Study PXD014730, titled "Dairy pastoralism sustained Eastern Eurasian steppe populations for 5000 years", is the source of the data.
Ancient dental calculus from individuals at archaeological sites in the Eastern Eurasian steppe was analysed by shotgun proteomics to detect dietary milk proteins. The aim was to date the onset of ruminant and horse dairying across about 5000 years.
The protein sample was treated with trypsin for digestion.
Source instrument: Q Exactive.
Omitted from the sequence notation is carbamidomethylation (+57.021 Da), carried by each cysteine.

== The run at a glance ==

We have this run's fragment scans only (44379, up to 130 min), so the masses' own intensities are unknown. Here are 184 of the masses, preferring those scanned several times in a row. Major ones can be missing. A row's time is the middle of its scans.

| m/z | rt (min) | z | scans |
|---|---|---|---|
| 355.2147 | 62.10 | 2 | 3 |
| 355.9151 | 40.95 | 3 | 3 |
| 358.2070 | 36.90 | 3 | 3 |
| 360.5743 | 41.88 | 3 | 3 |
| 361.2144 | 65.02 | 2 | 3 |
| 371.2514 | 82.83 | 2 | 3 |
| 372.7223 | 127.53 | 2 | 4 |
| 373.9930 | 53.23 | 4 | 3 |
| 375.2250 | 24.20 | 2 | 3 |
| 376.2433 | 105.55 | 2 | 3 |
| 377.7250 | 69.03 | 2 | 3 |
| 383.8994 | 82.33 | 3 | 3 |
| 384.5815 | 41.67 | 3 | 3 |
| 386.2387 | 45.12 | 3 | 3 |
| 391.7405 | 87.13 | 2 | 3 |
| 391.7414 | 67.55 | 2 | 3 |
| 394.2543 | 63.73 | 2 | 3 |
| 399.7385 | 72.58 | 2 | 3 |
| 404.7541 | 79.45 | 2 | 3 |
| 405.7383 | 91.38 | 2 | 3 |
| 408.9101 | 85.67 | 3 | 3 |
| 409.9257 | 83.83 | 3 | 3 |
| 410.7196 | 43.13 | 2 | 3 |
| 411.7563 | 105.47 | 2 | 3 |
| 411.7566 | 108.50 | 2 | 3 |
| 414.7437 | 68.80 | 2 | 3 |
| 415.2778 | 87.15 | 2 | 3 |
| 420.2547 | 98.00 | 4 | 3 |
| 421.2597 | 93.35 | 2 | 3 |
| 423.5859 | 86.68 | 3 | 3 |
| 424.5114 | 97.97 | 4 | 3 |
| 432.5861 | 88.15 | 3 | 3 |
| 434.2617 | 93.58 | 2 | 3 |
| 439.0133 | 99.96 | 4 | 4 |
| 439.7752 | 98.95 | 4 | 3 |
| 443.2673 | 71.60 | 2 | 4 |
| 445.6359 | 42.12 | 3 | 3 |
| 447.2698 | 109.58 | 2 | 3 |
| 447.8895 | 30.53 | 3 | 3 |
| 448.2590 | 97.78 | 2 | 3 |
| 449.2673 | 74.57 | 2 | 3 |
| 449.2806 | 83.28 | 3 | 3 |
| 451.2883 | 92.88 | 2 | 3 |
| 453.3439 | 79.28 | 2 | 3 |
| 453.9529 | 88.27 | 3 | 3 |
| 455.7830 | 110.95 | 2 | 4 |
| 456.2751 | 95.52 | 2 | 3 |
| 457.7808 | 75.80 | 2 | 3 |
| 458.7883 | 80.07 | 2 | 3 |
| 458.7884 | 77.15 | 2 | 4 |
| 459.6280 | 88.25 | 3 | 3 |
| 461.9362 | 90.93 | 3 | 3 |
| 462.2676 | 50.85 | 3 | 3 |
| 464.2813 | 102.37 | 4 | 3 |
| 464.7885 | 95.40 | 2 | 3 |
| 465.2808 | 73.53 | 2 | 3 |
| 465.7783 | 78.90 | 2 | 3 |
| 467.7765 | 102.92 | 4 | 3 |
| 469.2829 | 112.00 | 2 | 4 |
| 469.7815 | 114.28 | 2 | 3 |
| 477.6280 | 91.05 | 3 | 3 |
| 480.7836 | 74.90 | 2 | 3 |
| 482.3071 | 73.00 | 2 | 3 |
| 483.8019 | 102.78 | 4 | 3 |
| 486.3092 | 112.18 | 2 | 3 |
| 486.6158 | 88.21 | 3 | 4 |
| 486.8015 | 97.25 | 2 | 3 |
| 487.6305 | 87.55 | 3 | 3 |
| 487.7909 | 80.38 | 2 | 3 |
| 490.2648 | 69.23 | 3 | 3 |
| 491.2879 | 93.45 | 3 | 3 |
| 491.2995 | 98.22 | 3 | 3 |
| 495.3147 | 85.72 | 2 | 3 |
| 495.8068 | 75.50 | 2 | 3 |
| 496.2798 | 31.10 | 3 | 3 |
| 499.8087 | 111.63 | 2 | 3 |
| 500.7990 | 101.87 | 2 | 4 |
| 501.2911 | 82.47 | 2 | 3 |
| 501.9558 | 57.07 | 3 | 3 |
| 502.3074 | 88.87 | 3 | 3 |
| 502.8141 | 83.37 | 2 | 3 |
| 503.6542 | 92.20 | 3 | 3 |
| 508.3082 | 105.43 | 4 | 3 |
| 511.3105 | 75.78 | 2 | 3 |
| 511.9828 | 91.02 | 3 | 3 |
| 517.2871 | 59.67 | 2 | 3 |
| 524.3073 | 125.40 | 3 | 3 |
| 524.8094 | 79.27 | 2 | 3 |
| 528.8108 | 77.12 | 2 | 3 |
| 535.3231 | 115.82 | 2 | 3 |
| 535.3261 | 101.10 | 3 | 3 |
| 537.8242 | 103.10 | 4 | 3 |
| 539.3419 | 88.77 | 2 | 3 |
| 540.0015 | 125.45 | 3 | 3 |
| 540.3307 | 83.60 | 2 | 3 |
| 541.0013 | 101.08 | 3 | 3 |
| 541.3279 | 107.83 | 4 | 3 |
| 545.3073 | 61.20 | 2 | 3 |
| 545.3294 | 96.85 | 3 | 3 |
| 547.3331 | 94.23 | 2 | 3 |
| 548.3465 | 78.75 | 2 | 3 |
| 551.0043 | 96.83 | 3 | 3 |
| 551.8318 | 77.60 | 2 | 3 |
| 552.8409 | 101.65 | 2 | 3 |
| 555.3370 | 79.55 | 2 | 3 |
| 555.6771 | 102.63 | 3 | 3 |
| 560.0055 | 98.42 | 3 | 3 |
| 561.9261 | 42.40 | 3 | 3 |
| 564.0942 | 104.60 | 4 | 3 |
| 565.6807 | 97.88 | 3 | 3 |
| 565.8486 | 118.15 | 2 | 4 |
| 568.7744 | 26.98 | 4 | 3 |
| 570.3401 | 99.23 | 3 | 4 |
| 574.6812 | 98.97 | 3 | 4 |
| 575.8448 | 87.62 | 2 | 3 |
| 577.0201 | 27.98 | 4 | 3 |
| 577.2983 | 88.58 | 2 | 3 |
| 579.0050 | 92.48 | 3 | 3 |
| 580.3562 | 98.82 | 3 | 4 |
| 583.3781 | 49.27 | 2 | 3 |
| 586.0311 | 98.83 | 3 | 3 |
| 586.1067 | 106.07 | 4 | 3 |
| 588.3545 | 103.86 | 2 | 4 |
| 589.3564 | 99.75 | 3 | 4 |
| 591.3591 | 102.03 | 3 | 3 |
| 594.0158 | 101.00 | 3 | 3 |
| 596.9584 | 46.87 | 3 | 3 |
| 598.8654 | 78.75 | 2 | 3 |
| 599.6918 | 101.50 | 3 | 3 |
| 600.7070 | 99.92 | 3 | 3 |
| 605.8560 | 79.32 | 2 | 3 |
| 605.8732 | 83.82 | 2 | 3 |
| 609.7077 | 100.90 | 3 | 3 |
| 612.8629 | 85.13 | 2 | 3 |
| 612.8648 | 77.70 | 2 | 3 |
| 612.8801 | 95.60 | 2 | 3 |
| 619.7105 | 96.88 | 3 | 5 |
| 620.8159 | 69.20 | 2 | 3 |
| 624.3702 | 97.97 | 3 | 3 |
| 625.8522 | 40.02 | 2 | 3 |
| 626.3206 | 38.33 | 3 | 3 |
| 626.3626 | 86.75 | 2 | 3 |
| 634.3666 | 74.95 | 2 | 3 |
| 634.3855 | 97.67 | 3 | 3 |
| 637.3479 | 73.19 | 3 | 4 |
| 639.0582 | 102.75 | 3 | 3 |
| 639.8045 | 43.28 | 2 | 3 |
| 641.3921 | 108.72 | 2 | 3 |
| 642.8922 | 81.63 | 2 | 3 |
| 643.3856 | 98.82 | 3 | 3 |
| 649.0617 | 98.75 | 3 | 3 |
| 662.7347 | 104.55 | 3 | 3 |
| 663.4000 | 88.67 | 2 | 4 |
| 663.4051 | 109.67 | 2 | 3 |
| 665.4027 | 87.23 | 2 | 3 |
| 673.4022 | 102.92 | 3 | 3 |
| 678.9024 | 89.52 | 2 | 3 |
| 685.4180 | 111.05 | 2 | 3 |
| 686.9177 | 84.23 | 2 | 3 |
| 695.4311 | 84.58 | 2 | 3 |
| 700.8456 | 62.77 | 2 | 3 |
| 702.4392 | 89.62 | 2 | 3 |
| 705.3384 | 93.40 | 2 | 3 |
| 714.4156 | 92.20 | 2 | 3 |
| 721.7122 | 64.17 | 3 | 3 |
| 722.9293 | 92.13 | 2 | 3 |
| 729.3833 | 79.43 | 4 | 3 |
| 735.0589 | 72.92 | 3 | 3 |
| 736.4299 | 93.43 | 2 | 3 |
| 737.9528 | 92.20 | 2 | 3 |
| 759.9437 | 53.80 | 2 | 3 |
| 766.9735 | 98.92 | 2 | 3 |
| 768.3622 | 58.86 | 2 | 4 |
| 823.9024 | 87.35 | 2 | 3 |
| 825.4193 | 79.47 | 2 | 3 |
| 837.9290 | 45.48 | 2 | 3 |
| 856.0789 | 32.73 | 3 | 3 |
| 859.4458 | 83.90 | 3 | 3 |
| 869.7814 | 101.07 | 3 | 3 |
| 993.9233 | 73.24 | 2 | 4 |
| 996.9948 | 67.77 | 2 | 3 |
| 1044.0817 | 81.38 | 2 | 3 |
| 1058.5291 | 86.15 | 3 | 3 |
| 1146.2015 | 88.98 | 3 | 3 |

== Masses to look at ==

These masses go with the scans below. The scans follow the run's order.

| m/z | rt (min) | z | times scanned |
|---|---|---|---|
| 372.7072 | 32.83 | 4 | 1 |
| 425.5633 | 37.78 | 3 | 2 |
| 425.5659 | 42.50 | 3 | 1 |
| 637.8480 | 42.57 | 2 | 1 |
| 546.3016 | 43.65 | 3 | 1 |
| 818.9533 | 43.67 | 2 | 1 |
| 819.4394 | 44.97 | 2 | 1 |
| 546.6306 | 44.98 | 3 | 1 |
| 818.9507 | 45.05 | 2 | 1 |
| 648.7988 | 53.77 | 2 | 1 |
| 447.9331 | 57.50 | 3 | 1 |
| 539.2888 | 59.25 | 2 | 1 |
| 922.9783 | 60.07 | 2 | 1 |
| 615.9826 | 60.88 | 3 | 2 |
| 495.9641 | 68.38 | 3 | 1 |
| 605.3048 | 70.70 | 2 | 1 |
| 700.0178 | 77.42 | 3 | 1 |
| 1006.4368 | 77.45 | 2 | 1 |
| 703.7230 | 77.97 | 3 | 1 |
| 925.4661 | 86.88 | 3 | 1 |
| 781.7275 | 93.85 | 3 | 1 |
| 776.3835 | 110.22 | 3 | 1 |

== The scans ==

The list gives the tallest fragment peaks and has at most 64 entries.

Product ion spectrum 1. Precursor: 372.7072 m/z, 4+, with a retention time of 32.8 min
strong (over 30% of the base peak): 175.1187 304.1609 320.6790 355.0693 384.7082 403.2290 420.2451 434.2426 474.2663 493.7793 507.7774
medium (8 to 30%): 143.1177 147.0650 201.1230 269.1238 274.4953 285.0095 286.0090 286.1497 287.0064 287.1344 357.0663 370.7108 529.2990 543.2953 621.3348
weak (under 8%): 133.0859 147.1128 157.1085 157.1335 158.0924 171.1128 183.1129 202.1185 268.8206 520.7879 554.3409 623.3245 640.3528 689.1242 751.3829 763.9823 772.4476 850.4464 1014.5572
Call: REPTRQVFAVQ[Deamidated]R
Est. probability: 0.99
Ion assignments:
y1 175.1187
y2 304.1609
y3 403.2290
y3^2 202.1185
y4 474.2663
y5 621.3348
b2 286.1497
b5 640.3528
b5^2 320.6790
b6^2 384.7082
b7^2 434.2426
b8^2 507.7774
b9^2 543.2953
y1-H2O 157.1085
y1-NH3 158.0924
y2-NH3 287.1344
b2-NH3 269.1238
b5-NH3 623.3245
b6-NH3 751.3829
b7-NH3 850.4464
internal-AV-CO 143.1177
internal-AV 171.1128

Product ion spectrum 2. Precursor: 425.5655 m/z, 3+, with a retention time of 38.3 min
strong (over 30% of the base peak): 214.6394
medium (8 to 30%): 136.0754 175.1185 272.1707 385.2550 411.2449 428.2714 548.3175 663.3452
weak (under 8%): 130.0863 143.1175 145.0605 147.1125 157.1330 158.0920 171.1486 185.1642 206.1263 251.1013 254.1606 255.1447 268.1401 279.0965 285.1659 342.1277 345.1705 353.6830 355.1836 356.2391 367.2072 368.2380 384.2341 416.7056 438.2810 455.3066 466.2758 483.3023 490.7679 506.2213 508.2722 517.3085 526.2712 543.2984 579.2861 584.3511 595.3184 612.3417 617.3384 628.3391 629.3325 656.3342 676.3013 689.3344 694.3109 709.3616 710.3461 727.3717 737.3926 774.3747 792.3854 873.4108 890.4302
Call: QRVVEDYIPR
Est. probability: 0.99
Ion assignments:
y1 175.1185
y2 272.1707
y3 385.2550
y4 548.3175
y5 663.3452
y6 792.3854
b2 285.1659
b3 384.2341
b4 483.3023
b5 612.3417
b6 727.3717
b7 890.4302
y1-NH3 158.0920
y2-H2O 254.1606
y2-NH3 255.1447
y6-H2O 774.3747
b2-NH3 268.1401
b3-NH3 367.2072
b4-NH3 466.2758
b5-NH3 595.3184
b6-H2O 709.3616
b6-NH3 710.3461
b6-H2O^2 355.1836
b7-NH3 873.4108
a3 356.2391
a4 455.3066
a5 584.3511
internal-DY-CO 251.1013
internal-DY 279.0965
imm Y 136.0754

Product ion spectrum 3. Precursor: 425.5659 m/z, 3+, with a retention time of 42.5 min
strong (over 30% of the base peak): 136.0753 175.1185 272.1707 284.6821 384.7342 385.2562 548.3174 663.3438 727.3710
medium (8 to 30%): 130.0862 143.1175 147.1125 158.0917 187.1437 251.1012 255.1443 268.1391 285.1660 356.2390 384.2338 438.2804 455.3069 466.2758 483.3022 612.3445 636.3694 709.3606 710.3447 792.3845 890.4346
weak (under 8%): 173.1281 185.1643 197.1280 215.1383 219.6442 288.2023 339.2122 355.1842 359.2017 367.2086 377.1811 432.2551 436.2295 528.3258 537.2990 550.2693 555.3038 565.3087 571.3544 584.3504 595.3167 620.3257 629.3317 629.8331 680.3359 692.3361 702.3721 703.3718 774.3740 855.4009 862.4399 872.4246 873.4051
Same precursor as scan 2, but 4 min later. Shared peaks include that scan's b6, b7, y1, y2, y3, y4, y5 and y6.
Call: QRVVEDYIPR
Est. probability: 0.99
Ion assignments:
y1 175.1185
y2 272.1707
y3 385.2562
y4 548.3174
y5 663.3438
y6 792.3845
b2 285.1660
b3 384.2338
b4 483.3022
b5 612.3445
b6 727.3710
b7 890.4346
y1-NH3 158.0917
y2-NH3 255.1443
y6-H2O 774.3740
b2-NH3 268.1391
b3-NH3 367.2086
b4-NH3 466.2758
b5-NH3 595.3167
b6-H2O 709.3606
b6-NH3 710.3447
b6-H2O^2 355.1842
b7-H2O 872.4246
b7-NH3 873.4051
a3 356.2390
a4 455.3069
a5 584.3504
a7 862.4399
imm Y 136.0753

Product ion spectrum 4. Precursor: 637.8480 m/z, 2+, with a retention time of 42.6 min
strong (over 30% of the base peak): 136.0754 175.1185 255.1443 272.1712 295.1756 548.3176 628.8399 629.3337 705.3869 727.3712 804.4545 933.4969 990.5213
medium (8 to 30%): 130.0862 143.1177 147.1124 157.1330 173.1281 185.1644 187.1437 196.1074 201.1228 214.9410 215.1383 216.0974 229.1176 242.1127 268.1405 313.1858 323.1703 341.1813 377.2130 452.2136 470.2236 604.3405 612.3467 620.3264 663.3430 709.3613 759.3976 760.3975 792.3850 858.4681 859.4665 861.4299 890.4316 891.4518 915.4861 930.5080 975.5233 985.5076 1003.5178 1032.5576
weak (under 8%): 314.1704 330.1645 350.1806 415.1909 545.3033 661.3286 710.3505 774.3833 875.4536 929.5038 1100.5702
The same neutral mass as scan 3, at another charge and at about the same time. Recurring here: scan 3's b5, b6, b7, y1, y2, y4, y5 and y6.
Call: QRVVEDYIPR
Est. probability: 0.99
Ion assignments:
y1 175.1185
y2 272.1712
y4 548.3176
y5 663.3430
y6 792.3850
y7 891.4518
y8 990.5213
b5 612.3467
b6 727.3712
b7 890.4316
b8 1003.5178
b9 1100.5702
y2-NH3 255.1443
y5-H2O^2 323.1703
y6-H2O 774.3833
b2-NH3 268.1405
b6-H2O 709.3613
b6-NH3 710.3505
b8-H2O 985.5076
a8 975.5233
prec-H2O^2 628.8399
prec-NH3^2 629.3337
internal-VE-CO 201.1228
internal-VE 229.1176
imm Y 136.0754

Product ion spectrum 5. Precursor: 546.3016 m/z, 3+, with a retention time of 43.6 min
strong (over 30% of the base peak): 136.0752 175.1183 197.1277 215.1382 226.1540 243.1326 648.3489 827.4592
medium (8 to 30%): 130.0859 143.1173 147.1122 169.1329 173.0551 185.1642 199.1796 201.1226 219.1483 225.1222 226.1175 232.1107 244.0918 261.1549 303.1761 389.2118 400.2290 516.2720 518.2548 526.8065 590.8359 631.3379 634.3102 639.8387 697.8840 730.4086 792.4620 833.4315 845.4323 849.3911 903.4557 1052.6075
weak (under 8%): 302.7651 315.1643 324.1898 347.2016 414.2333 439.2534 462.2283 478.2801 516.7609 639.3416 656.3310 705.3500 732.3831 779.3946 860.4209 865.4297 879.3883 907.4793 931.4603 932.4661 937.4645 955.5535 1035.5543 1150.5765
Call: ELVDGAPKPVLEGANK
Est. probability: 0.99
Ion assignments:
y1 147.1122
y2 261.1549
y4 389.2118
y5 518.2548
y6 631.3379
y7 730.4086
y8 827.4592
y8^2 414.2333
y9 955.5535
y9^2 478.2801
y10 1052.6075
y10^2 526.8065
y12^2 590.8359
y13^2 648.3489
y14^2 697.8840
b2 243.1326
b9 907.4793
y1-NH3 130.0859
y3-NH3 315.1643
y13-H2O^2 639.3416
y13-NH3^2 639.8387
b2-H2O 225.1222
b3-H2O 324.1898
a2 215.1382
internal-PV-CO 169.1329
internal-DG 173.0551
internal-PV 197.1277
internal-GAP 226.1175
internal-PK 226.1540
internal-DGA 244.0918
internal-PVLE 439.2534

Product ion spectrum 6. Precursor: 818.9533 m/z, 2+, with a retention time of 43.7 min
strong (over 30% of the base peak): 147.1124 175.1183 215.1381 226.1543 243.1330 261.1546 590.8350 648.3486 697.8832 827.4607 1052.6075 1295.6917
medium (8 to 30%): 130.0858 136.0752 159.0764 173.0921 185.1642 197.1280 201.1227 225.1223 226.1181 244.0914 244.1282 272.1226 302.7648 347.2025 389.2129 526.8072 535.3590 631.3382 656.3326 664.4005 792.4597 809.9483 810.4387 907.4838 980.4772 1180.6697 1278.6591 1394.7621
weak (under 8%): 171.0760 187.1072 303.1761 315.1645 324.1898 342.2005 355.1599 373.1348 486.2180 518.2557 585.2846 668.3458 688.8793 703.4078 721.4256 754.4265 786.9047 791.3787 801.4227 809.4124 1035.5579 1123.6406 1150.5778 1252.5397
The same neutral mass as scan 5, at another charge and at about the same time. Recurring here: that scan's y5, y6, y8, y10, y10^2, y12^2, y13^2 and y14^2.
Call: ELVDGAPKPVLEGANK
Est. probability: 0.99
Ion assignments:
y1 147.1124
y2 261.1546
y4 389.2129
y5 518.2557
y6 631.3382
y8 827.4607
y10 1052.6075
y10^2 526.8072
y11 1123.6406
y12 1180.6697
y12^2 590.8350
y13 1295.6917
y13^2 648.3486
y14 1394.7621
y14^2 697.8832
y15^2 754.4265
b2 243.1330
b3 342.2005
b6 585.2846
b8 810.4387
b9 907.4838
b14^2 688.8793
y1-NH3 130.0858
y2-NH3 244.1282
y3-NH3 315.1645
y13-NH3 1278.6591
b2-H2O 225.1223
b3-H2O 324.1898
a2 215.1381
prec-H2O^2 809.9483
internal-PV 197.1280
internal-GAP 226.1181
internal-PK 226.1543
internal-DGA 244.0914
internal-VDG 272.1226
internal-PKPVL 535.3590
internal-PKPVLE 664.4005

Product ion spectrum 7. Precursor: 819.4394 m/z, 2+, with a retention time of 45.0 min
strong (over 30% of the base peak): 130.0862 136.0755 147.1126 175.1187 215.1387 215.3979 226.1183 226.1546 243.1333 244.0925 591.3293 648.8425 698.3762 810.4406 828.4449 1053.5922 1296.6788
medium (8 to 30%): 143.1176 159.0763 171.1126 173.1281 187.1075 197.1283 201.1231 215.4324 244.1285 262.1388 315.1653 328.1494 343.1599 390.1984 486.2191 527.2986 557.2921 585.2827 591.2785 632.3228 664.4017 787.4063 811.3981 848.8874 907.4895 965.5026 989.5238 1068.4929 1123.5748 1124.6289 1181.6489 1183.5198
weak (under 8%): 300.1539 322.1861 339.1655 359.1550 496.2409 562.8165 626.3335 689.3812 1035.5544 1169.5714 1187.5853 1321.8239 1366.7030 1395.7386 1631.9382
Relative to scan 6, this peptide measures about 0.97 Da heavier. Recurring here: scan 6's b2, b6, b8, b9 and y1. Shifted by that mass, divided by the ion's charge: scan 6's y6 to 632.3228, y8 to 828.4449, y10 to 1053.5922, y10^2 to 527.2986, y11 to 1124.6289.
Call: ELVDGAPKPVLEGAN[Deamidated]K
Est. probability: 0.99
Ion assignments:
y1 147.1126
y2 262.1388
y4 390.1984
y6 632.3228
y8 828.4449
y10 1053.5922
y10^2 527.2986
y11 1124.6289
y11^2 562.8165
y12 1181.6489
y12^2 591.3293
y13 1296.6788
y13^2 648.8425
y14 1395.7386
y14^2 698.3762
b2 243.1333
b6 585.2827
b8 810.4406
b9 907.4895
y1-NH3 130.0862
y2-H2O 244.1285
y3-H2O 315.1653
b5-H2O 496.2409
b10-NH3 989.5238
a2 215.1387
a6 557.2921
internal-PV 197.1283
internal-GAP 226.1183
internal-PK 226.1546
internal-DGA 244.0925
internal-LEG 300.1539
internal-VDGA 343.1599
internal-PKPVLE 664.4017

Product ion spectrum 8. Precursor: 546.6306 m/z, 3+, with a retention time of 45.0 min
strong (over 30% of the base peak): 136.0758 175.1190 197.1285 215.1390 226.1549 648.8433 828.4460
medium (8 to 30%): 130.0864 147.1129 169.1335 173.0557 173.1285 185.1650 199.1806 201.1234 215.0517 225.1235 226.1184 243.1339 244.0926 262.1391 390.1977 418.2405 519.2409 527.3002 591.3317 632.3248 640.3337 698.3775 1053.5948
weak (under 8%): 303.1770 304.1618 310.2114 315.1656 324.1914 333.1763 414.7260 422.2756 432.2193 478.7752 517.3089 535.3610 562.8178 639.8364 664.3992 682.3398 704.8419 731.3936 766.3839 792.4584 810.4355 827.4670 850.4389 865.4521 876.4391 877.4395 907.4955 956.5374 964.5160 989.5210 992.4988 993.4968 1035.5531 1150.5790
The same neutral mass as scan 7, at another charge and at about the same time. Recurring here: that scan's y6, y8, y10, y10^2, y11^2, y12^2, y13^2 and y14^2.
Call: ELVDGAPKPVLEGAN[Deamidated]K
Est. probability: 0.99
Ion assignments:
y1 147.1129
y2 262.1391
y3 333.1763
y4 390.1977
y5 519.2409
y6 632.3248
y7 731.3936
y8 828.4460
y8^2 414.7260
y9 956.5374
y9^2 478.7752
y10 1053.5948
y10^2 527.3002
y11^2 562.8178
y12^2 591.3317
y13^2 648.8433
y14^2 698.3775
b2 243.1339
b7 682.3398
b8 810.4355
b9 907.4955
y1-NH3 130.0864
y3-H2O 315.1656
y13-H2O^2 639.8364
y13-NH3^2 640.3337
b2-H2O 225.1235
b3-H2O 324.1914
b10-NH3 989.5210
a2 215.1390
internal-PV-CO 169.1335
internal-DG 173.0557
internal-PV 197.1285
internal-GAP 226.1184
internal-PK 226.1549
internal-DGA 244.0926
internal-PVL 310.2114
internal-PKPV 422.2756
internal-PKPVL 535.3610
internal-PKPVLE 664.3992

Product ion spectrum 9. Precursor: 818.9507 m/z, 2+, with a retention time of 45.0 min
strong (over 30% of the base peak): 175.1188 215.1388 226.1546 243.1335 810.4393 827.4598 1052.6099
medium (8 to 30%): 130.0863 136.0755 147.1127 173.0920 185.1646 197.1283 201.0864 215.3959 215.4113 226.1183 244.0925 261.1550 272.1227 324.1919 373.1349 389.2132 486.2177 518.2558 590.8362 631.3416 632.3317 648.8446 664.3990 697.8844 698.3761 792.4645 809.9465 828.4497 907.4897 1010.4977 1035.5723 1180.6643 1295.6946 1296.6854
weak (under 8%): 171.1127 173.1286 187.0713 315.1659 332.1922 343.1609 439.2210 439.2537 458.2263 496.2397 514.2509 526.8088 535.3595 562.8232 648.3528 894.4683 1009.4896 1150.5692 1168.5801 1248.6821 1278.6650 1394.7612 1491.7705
Same neutral mass as scan 5, at another charge. Shared peaks include that scan's y5, y6, y8, y10, y10^2, y12^2, y13^2 and y14^2.
Call: ELVDGAPKPVLEGANK
Est. probability: 0.99
Ion assignments:
y1 147.1127
y2 261.1550
y3 332.1922
y4 389.2132
y5 518.2558
y6 631.3416
y8 827.4598
y10 1052.6099
y10^2 526.8088
y12 1180.6643
y12^2 590.8362
y13 1295.6946
y13^2 648.3528
y14 1394.7612
y14^2 697.8844
b2 243.1335
b5 514.2509
b8 810.4393
b9 907.4897
b12 1248.6821
y1-NH3 130.0863
y3-NH3 315.1659
y10-NH3 1035.5723
y13-NH3 1278.6650
b3-H2O 324.1919
b4-H2O 439.2210
b5-H2O 496.2397
a2 215.1388
prec-H2O^2 809.9465
internal-EG 187.0713
internal-PV 197.1283
internal-GAP 226.1183
internal-PK 226.1546
internal-DGA 244.0925
internal-VDG 272.1227
internal-VDGA 343.1609
internal-PVLE 439.2537
internal-PKPVL 535.3595
internal-PKPVLE 664.3990

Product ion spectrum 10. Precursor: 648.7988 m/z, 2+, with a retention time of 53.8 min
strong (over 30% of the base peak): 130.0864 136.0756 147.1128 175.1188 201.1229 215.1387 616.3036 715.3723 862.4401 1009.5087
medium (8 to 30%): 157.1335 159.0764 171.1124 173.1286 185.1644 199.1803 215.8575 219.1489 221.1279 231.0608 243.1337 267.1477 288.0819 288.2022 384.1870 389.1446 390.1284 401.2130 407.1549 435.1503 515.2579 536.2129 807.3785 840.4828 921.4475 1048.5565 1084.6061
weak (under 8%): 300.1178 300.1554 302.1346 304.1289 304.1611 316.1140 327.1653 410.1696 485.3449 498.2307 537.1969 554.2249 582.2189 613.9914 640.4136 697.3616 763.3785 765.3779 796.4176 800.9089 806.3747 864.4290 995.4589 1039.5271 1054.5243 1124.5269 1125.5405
Call: GDDFFVTNPER
Est. probability: 0.99
Ion assignments:
y1 175.1188
y2 304.1611
y3 401.2130
y4 515.2579
y5 616.3036
y6 715.3723
y7 862.4401
y8 1009.5087
y9 1124.5269
b3 288.0819
b4 435.1503
b5 582.2189
y3-NH3 384.1870
y4-NH3 498.2307
y6-H2O 697.3616
a4 407.1549
a5 554.2249
internal-VT-CO 173.1286
internal-VT 201.1229
internal-DD 231.0608
internal-DFF 410.1696

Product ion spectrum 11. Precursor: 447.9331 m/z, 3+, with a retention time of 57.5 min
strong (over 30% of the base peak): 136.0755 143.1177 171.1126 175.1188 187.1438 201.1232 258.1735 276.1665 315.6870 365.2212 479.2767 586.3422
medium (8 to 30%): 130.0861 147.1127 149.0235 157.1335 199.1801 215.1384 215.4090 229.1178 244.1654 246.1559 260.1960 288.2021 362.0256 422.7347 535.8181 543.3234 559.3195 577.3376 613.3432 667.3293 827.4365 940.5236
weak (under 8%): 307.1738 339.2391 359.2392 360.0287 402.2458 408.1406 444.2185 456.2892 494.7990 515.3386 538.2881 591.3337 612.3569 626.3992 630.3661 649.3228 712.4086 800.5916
Call: AVTLLDVDRLAR
Est. probability: 0.99
Ion assignments:
y1 175.1188
y2 246.1559
y3 359.2392
y4 515.3386
y4^2 258.1735
y5 630.3661
y5^2 315.6870
y6^2 365.2212
y7^2 422.7347
y8^2 479.2767
y9^2 535.8181
y10^2 586.3422
b2 171.1126
y5-H2O 612.3569
y5-NH3 613.3432
y5-NH3^2 307.1738
y6-NH3 712.4086
y8-NH3 940.5236
y10-H2O^2 577.3376
a2 143.1177
a3 244.1654
internal-TL-CO 187.1438
internal-VT 201.1232
internal-TL 215.1384
internal-LD 229.1178

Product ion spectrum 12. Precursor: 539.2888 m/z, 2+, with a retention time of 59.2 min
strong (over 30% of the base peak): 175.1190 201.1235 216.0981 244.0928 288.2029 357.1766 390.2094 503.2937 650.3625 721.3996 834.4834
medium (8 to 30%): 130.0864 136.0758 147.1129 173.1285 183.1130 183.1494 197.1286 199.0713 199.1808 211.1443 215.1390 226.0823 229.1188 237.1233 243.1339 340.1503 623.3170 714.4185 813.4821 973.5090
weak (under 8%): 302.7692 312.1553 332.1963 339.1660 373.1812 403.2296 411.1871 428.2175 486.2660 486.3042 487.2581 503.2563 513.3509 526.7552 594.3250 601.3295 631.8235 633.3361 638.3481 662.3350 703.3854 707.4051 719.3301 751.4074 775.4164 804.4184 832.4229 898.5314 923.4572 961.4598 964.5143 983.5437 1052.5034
Call: NELAFLGSAR
Est. probability: 0.99
Ion assignments:
y1 175.1190
y4 390.2094
y5 503.2937
y6 650.3625
y7 721.3996
y8 834.4834
b2 244.0928
b3 357.1766
b4 428.2175
b8 832.4229
y4-NH3 373.1812
y5-NH3 486.2660
y6-NH3 633.3361
y7-H2O 703.3854
b2-H2O 226.0823
b3-H2O 339.1660
b3-NH3 340.1503
b4-NH3 411.1871
a2 216.0981
internal-EL-CO 215.1390
internal-EL 243.1339
internal-LAF 332.1963

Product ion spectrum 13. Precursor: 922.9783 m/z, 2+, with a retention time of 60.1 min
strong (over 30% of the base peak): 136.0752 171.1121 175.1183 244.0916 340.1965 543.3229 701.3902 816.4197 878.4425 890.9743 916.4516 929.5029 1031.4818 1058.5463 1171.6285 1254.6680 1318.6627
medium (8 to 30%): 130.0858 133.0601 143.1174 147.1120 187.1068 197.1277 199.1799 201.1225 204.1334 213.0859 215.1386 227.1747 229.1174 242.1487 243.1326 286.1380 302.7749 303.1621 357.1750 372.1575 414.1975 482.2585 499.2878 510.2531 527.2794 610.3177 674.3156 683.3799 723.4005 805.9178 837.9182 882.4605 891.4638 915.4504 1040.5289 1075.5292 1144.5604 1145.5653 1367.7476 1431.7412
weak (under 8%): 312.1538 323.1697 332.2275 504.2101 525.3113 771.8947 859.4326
Call: GLDQLM[Oxidation]IELDGTPNKGK
Est. probability: 0.99
Ion assignments:
y1 147.1120
y2 204.1334
y3 332.2275
y5 543.3229
y7 701.3902
y8 816.4197
y9 929.5029
y10 1058.5463
y11 1171.6285
y12 1318.6627
y13 1431.7412
y15^2 837.9182
b2 171.1121
b3 286.1380
b4 414.1975
b5 527.2794
b6 674.3156
b8 916.4516
b10 1144.5604
y1-NH3 130.0858
y2-NH3 187.1068
y7-H2O 683.3799
y10-H2O 1040.5289
y12-CH4SO 1254.6680
y13-CH4SO 1367.7476
y14-NH3^2 771.8947
y15-CH4SO^2 805.9178
b5-NH3 510.2531
b6-CH4SO 610.3177
b7-CH4SO 723.4005
a2 143.1174
a5 499.2878
prec-CH4SO^2 890.9743
internal-LD-CO 201.1225
internal-IE-CO 215.1386
internal-LD 229.1174
internal-QL 242.1487
internal-IE 243.1326
internal-DQ 244.0916
internal-PNK 340.1965
internal-LDQ 357.1750
internal-DQLM[Oxidation] 504.2101

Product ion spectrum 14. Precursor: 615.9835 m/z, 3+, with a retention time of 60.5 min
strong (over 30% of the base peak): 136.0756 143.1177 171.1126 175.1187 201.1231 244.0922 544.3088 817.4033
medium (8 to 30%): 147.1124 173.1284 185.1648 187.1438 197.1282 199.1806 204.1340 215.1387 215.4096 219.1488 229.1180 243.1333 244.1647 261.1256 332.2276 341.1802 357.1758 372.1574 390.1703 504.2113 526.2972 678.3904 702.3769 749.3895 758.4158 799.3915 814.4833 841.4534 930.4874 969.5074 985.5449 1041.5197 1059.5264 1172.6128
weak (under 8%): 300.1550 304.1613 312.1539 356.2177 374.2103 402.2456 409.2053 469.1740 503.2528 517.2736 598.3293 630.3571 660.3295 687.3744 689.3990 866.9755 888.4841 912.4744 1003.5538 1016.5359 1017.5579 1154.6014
Compared with scan 13, the neutral mass is about 0.99 Da heavier. The peaks in common include scan 13's b2, y1, y2 and y3. Shifted by that mass: that scan's y5 to 544.3088, y7 to 702.3769, y8 to 817.4033, y9 to 930.4874, y10 to 1059.5264.
Call: GLDQLM[Oxidation]IELDGTPN[Deamidated]KGK
Est. probability: 0.98
Ion assignments:
y1 147.1124
y2 204.1340
y3 332.2276
y5 544.3088
y7 702.3769
y8 817.4033
y8^2 409.2053
y9 930.4874
y10 1059.5264
y11 1172.6128
y12^2 660.3295
b2 171.1126
y8-H2O 799.3915
y9-H2O 912.4744
y10-H2O 1041.5197
y11-H2O 1154.6014
a2 143.1177
internal-PN[Deamidated]K 341.1802
internal-IEL 356.2177
internal-LDQ 357.1758
internal-M[Oxidation]IE-H2O 372.1574
internal-LM[Oxidation]I 374.2103
internal-M[Oxidation]IE 390.1703
internal-LM[Oxidation]IE 503.2528
internal-DQLM[Oxidation] 504.2113

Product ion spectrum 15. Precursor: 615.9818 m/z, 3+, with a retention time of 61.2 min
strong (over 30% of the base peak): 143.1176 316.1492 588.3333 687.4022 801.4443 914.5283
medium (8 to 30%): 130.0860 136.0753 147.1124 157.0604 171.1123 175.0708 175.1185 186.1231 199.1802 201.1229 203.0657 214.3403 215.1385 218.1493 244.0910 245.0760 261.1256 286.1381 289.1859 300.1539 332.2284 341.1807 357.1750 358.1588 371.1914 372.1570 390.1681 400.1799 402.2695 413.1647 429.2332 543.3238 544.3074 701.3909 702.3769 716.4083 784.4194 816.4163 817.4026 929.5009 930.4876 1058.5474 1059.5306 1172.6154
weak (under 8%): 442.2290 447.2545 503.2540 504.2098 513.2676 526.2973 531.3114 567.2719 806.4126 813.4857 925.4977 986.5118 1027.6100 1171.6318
Same precursor as scan 14. Recurring here: scan 14's y1, y3, y5, y7, y8, y9, y10 and y11.
Call: GLDQLM[Oxidation]IELDGTPN[Deamidated]KGK
Est. probability: 0.90
Runners-up: GLDQ[Deamidated]LM[Oxidation]IELDGTPNKGK, probability 0.05
The doubt is over which residue is modified.
Ion assignments, assuming the first:
y1 147.1124
y3 332.2284
y4 447.2545
y5 544.3074
y7 702.3769
y8 817.4026
y9 930.4876
y10 1059.5306
y11 1172.6154
b2 171.1123
b3 286.1381
y1-NH3 130.0860
y2-H2O 186.1231
a2 143.1176
internal-PN[Deamidated]K 341.1807
internal-LDQ 357.1750
internal-ELD 358.1588
internal-M[Oxidation]IE-H2O 372.1570
internal-M[Oxidation]IE 390.1681
internal-TPN[Deamidated]K 442.2290
internal-LM[Oxidation]IE 503.2540
internal-DQLM[Oxidation] 504.2098

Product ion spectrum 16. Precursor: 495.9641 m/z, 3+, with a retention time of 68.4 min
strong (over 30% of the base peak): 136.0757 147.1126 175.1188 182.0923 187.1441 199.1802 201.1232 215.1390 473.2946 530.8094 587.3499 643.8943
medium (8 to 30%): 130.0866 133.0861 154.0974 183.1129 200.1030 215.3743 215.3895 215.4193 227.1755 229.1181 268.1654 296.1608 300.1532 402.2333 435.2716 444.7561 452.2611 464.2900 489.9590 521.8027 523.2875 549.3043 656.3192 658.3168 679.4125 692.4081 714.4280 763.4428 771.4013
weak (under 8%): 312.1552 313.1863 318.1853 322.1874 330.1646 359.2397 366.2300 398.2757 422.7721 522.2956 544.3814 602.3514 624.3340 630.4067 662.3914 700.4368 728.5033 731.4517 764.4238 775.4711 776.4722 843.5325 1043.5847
Call: QAIIDTITTVVRR
Est. probability: 0.99
Ion assignments:
y1 175.1188
y5 630.4067
y6 731.4517
y6^2 366.2300
y7^2 422.7721
y8^2 473.2946
y9^2 530.8094
y10^2 587.3499
y11^2 643.8943
y12^2 679.4125
b2 200.1030
b3 313.1863
y6-NH3 714.4280
y8-H2O^2 464.2900
y9-NH3 1043.5847
y9-H2O^2 521.8027
y9-NH3^2 522.2956
b2-H2O 182.0923
b3-NH3 296.1608
b5-H2O 523.2875
b6-H2O 624.3340
prec-H2O^3 489.9590
internal-TV-H2O 183.1129
internal-TI-CO 187.1441
internal-II-CO 199.1802
internal-TV 201.1232
internal-TI 215.1390
internal-II 227.1755
internal-ID 229.1181
internal-IDT-H2O 312.1552
internal-IDT 330.1646

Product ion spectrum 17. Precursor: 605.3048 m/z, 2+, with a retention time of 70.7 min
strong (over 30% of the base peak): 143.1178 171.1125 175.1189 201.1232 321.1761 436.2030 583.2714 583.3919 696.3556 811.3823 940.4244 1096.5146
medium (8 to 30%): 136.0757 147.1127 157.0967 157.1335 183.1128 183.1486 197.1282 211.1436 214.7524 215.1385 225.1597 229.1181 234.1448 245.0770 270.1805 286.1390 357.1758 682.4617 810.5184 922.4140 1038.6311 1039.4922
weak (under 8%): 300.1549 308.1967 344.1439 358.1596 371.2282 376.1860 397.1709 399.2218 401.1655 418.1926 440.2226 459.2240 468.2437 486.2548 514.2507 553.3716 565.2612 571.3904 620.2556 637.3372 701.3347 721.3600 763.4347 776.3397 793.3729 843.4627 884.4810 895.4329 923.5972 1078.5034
Call: LGVQ[Deamidated]DLFN[Deamidated]SSK
Est. probability: 0.99
Ion assignments:
y1 147.1127
y2 234.1448
y3 321.1761
y4 436.2030
y5 583.2714
y6 696.3556
y7 811.3823
y8 940.4244
y9 1039.4922
y10 1096.5146
b2 171.1125
b3 270.1805
b4 399.2218
b5 514.2507
y4-H2O 418.1926
y5-H2O 565.2612
y7-H2O 793.3729
y8-H2O 922.4140
y10-H2O 1078.5034
a2 143.1178
a4 371.2282
a5 486.2548
internal-GV 157.0967
internal-VQ[Deamidated]-CO 201.1232
internal-VQ[Deamidated] 229.1181
internal-Q[Deamidated]D 245.0770
internal-GVQ[Deamidated] 286.1390
internal-VQ[Deamidated]D 344.1439
internal-Q[Deamidated]DL 358.1596
internal-DLF 376.1860
internal-GVQ[Deamidated]D 401.1655

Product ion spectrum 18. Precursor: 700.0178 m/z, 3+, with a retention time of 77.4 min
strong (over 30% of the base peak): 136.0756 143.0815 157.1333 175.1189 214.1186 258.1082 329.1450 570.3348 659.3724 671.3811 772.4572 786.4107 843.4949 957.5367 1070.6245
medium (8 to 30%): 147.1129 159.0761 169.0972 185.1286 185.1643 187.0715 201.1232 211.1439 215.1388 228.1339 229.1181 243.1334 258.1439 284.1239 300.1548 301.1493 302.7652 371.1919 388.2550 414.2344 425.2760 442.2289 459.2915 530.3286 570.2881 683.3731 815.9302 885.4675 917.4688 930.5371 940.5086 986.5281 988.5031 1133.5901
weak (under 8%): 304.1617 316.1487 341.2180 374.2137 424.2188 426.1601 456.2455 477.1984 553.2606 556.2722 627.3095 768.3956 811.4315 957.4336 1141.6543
Call: AAAAGFDTLM[Oxidation]FTVDTPVAGAR
Est. probability: 0.99
Ion assignments:
y1 175.1189
y4 374.2137
y6 570.3348
y7 671.3811
y8 786.4107
y10 986.5281
y11 1133.5901
b2 143.0815
b3 214.1186
y8-H2O 768.3956
internal-VAG 228.1339
internal-TVD 316.1487
internal-DTLM[Oxidation] 477.1984

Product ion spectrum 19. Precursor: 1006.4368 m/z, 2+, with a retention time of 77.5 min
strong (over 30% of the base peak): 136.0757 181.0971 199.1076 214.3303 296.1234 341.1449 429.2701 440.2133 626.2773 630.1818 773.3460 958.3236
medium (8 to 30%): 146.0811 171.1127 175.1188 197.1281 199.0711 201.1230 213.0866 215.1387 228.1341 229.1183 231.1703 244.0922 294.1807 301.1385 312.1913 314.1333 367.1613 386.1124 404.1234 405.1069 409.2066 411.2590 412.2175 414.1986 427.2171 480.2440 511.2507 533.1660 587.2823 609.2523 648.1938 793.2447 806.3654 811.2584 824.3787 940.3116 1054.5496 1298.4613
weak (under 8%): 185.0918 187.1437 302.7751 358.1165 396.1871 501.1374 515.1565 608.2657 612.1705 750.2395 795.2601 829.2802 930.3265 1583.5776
Call: EGGCEDYFPN[Deamidated]QVADPTLV
Est. probability: 0.50
Runners-up: EGGCEDYFPNQ[Deamidated]VADPTLV, probability 0.50
The doubt is over which residue is modified.
Ion assignments, assuming the first:
y2 231.1703
y4 429.2701
y10 1054.5496
b3 244.0922
b4 404.1234
b5 533.1660
b6 648.1938
b7 811.2584
b8 958.3236
b11 1298.4613
y4-H2O 411.2590
b4-H2O 386.1124
b5-H2O 515.1565
b6-H2O 630.1818
b7-H2O 793.2447
b8-H2O 940.3116
a8 930.3265
internal-PTL-H2O 294.1807
internal-DPT-H2O 296.1234
internal-PTL 312.1913
internal-DPT 314.1333
internal-PN[Deamidated]Q 341.1449
internal-CED 405.1069
internal-N[Deamidated]QVA 414.1986
internal-DPTL 427.2171
internal-PN[Deamidated]QV 440.2133
internal-PN[Deamidated]QVA 511.2507
internal-PN[Deamidated]QVAD 626.2773
imm Y 136.0757

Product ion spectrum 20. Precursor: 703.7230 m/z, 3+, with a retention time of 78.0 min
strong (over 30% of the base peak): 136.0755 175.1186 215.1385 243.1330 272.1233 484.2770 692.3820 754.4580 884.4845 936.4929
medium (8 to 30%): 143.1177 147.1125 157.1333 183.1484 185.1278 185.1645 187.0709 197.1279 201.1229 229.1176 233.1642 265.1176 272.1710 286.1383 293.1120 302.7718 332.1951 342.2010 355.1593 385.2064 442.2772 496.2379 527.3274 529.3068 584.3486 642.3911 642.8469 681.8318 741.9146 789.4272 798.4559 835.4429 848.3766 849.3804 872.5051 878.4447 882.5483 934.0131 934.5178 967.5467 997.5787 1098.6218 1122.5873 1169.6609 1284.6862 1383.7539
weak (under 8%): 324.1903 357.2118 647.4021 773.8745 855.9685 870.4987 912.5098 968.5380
Call: EIVGDLVVDATDKGLGPALAR
Est. probability: 0.99
Ion assignments:
y1 175.1186
y5 527.3274
y6 584.3486
y8 754.4580
y9 882.5483
y10 997.5787
y11 1098.6218
y12 1169.6609
y13 1284.6862
y13^2 642.8469
y14 1383.7539
y14^2 692.3820
y15^2 741.9146
y16^2 798.4559
y17^2 855.9685
y18^2 884.4845
y19^2 934.0131
b2 243.1330
b3 342.2010
b3-H2O 324.1903
b5-H2O 496.2379
a2 215.1385
internal-VGD 272.1233
internal-GDL 286.1383
internal-IVGD 385.2064
y19^2 iso1 934.5178

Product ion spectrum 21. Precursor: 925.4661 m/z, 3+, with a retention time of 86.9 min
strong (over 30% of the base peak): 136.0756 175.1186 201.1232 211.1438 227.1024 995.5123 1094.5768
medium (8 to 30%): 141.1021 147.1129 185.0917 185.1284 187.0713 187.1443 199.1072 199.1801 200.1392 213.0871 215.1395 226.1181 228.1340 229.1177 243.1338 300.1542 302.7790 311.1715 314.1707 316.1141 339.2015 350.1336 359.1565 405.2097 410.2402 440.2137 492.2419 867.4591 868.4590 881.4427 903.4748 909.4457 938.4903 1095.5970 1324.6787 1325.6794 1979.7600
Call: ITTGANGLASFTDAQTEVGAYLVSETR isolated at M+2
Est. probability: 0.85
Runners-up: something else, probability 0.15
Ion assignments:
y1 175.1186
y3 405.2097
y4 492.2419
y7 867.4591
y8 938.4903
y9 995.5123
y10 1094.5768
y12 1324.6787
b2 215.1395
b10-H2O 868.4590
a2 187.1443
internal-LA 185.1284
internal-DA 187.0713
internal-EV-CO 201.1232
internal-VGA 228.1340
internal-EV 229.1177
internal-QTE 359.1565
imm Y 136.0756
y12 iso1 1325.6794

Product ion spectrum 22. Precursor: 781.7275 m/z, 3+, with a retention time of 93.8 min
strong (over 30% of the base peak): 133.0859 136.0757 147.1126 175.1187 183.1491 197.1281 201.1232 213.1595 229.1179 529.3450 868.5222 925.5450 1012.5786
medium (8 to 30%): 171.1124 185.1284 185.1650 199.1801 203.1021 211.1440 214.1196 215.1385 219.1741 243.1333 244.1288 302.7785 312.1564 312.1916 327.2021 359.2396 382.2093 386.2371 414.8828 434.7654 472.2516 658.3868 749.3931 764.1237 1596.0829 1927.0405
Call: TTFGEDYGVTM[Oxidation]VTGPLEGLLAR
Est. probability: 0.90
Ion assignments:
y1 175.1187
y3 359.2396
y5 529.3450
y6 658.3868
y7^2 386.2371
y8 868.5222
y8^2 434.7654
y9 925.5450
b2 203.1021
imm Y 136.0757

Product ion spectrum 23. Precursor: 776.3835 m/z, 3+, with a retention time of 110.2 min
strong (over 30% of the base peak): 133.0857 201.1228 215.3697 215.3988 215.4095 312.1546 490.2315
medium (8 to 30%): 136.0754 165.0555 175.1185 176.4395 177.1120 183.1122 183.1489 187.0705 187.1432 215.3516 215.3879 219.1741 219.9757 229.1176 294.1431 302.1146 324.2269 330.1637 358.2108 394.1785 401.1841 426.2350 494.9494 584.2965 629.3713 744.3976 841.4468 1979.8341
Call: not identified

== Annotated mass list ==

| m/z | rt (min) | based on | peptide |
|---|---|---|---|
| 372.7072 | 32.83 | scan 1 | REPTRQVFAVQ[Deamidated]R |
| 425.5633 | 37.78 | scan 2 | QRVVEDYIPR |
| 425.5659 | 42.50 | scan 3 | QRVVEDYIPR |
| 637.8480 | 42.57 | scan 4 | QRVVEDYIPR |
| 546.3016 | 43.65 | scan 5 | ELVDGAPKPVLEGANK |
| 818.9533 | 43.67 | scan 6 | ELVDGAPKPVLEGANK |
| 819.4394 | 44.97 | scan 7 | ELVDGAPKPVLEGAN[Deamidated]K |
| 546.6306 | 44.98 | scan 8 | ELVDGAPKPVLEGAN[Deamidated]K |
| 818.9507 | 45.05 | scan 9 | ELVDGAPKPVLEGANK |
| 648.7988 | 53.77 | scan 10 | GDDFFVTNPER |
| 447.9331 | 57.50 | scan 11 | AVTLLDVDRLAR |
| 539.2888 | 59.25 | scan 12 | NELAFLGSAR |
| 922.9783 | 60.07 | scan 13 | GLDQLM[Oxidation]IELDGTPNKGK |
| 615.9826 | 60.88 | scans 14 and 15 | GLDQLM[Oxidation]IELDGTPN[Deamidated]KGK |
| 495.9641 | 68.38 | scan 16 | QAIIDTITTVVRR |
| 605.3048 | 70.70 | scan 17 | LGVQ[Deamidated]DLFN[Deamidated]SSK |
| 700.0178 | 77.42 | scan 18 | AAAAGFDTLM[Oxidation]FTVDTPVAGAR |
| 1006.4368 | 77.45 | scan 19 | EGGCEDYFPN[Deamidated]QVADPTLV (site uncertain) |
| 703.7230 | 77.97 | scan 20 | EIVGDLVVDATDKGLGPALAR |
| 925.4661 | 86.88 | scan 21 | ITTGANGLASFTDAQTEVGAYLVSETR isolated at M+2 |
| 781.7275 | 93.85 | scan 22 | TTFGEDYGVTM[Oxidation]VTGPLEGLLAR |
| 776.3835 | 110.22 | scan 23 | unassigned |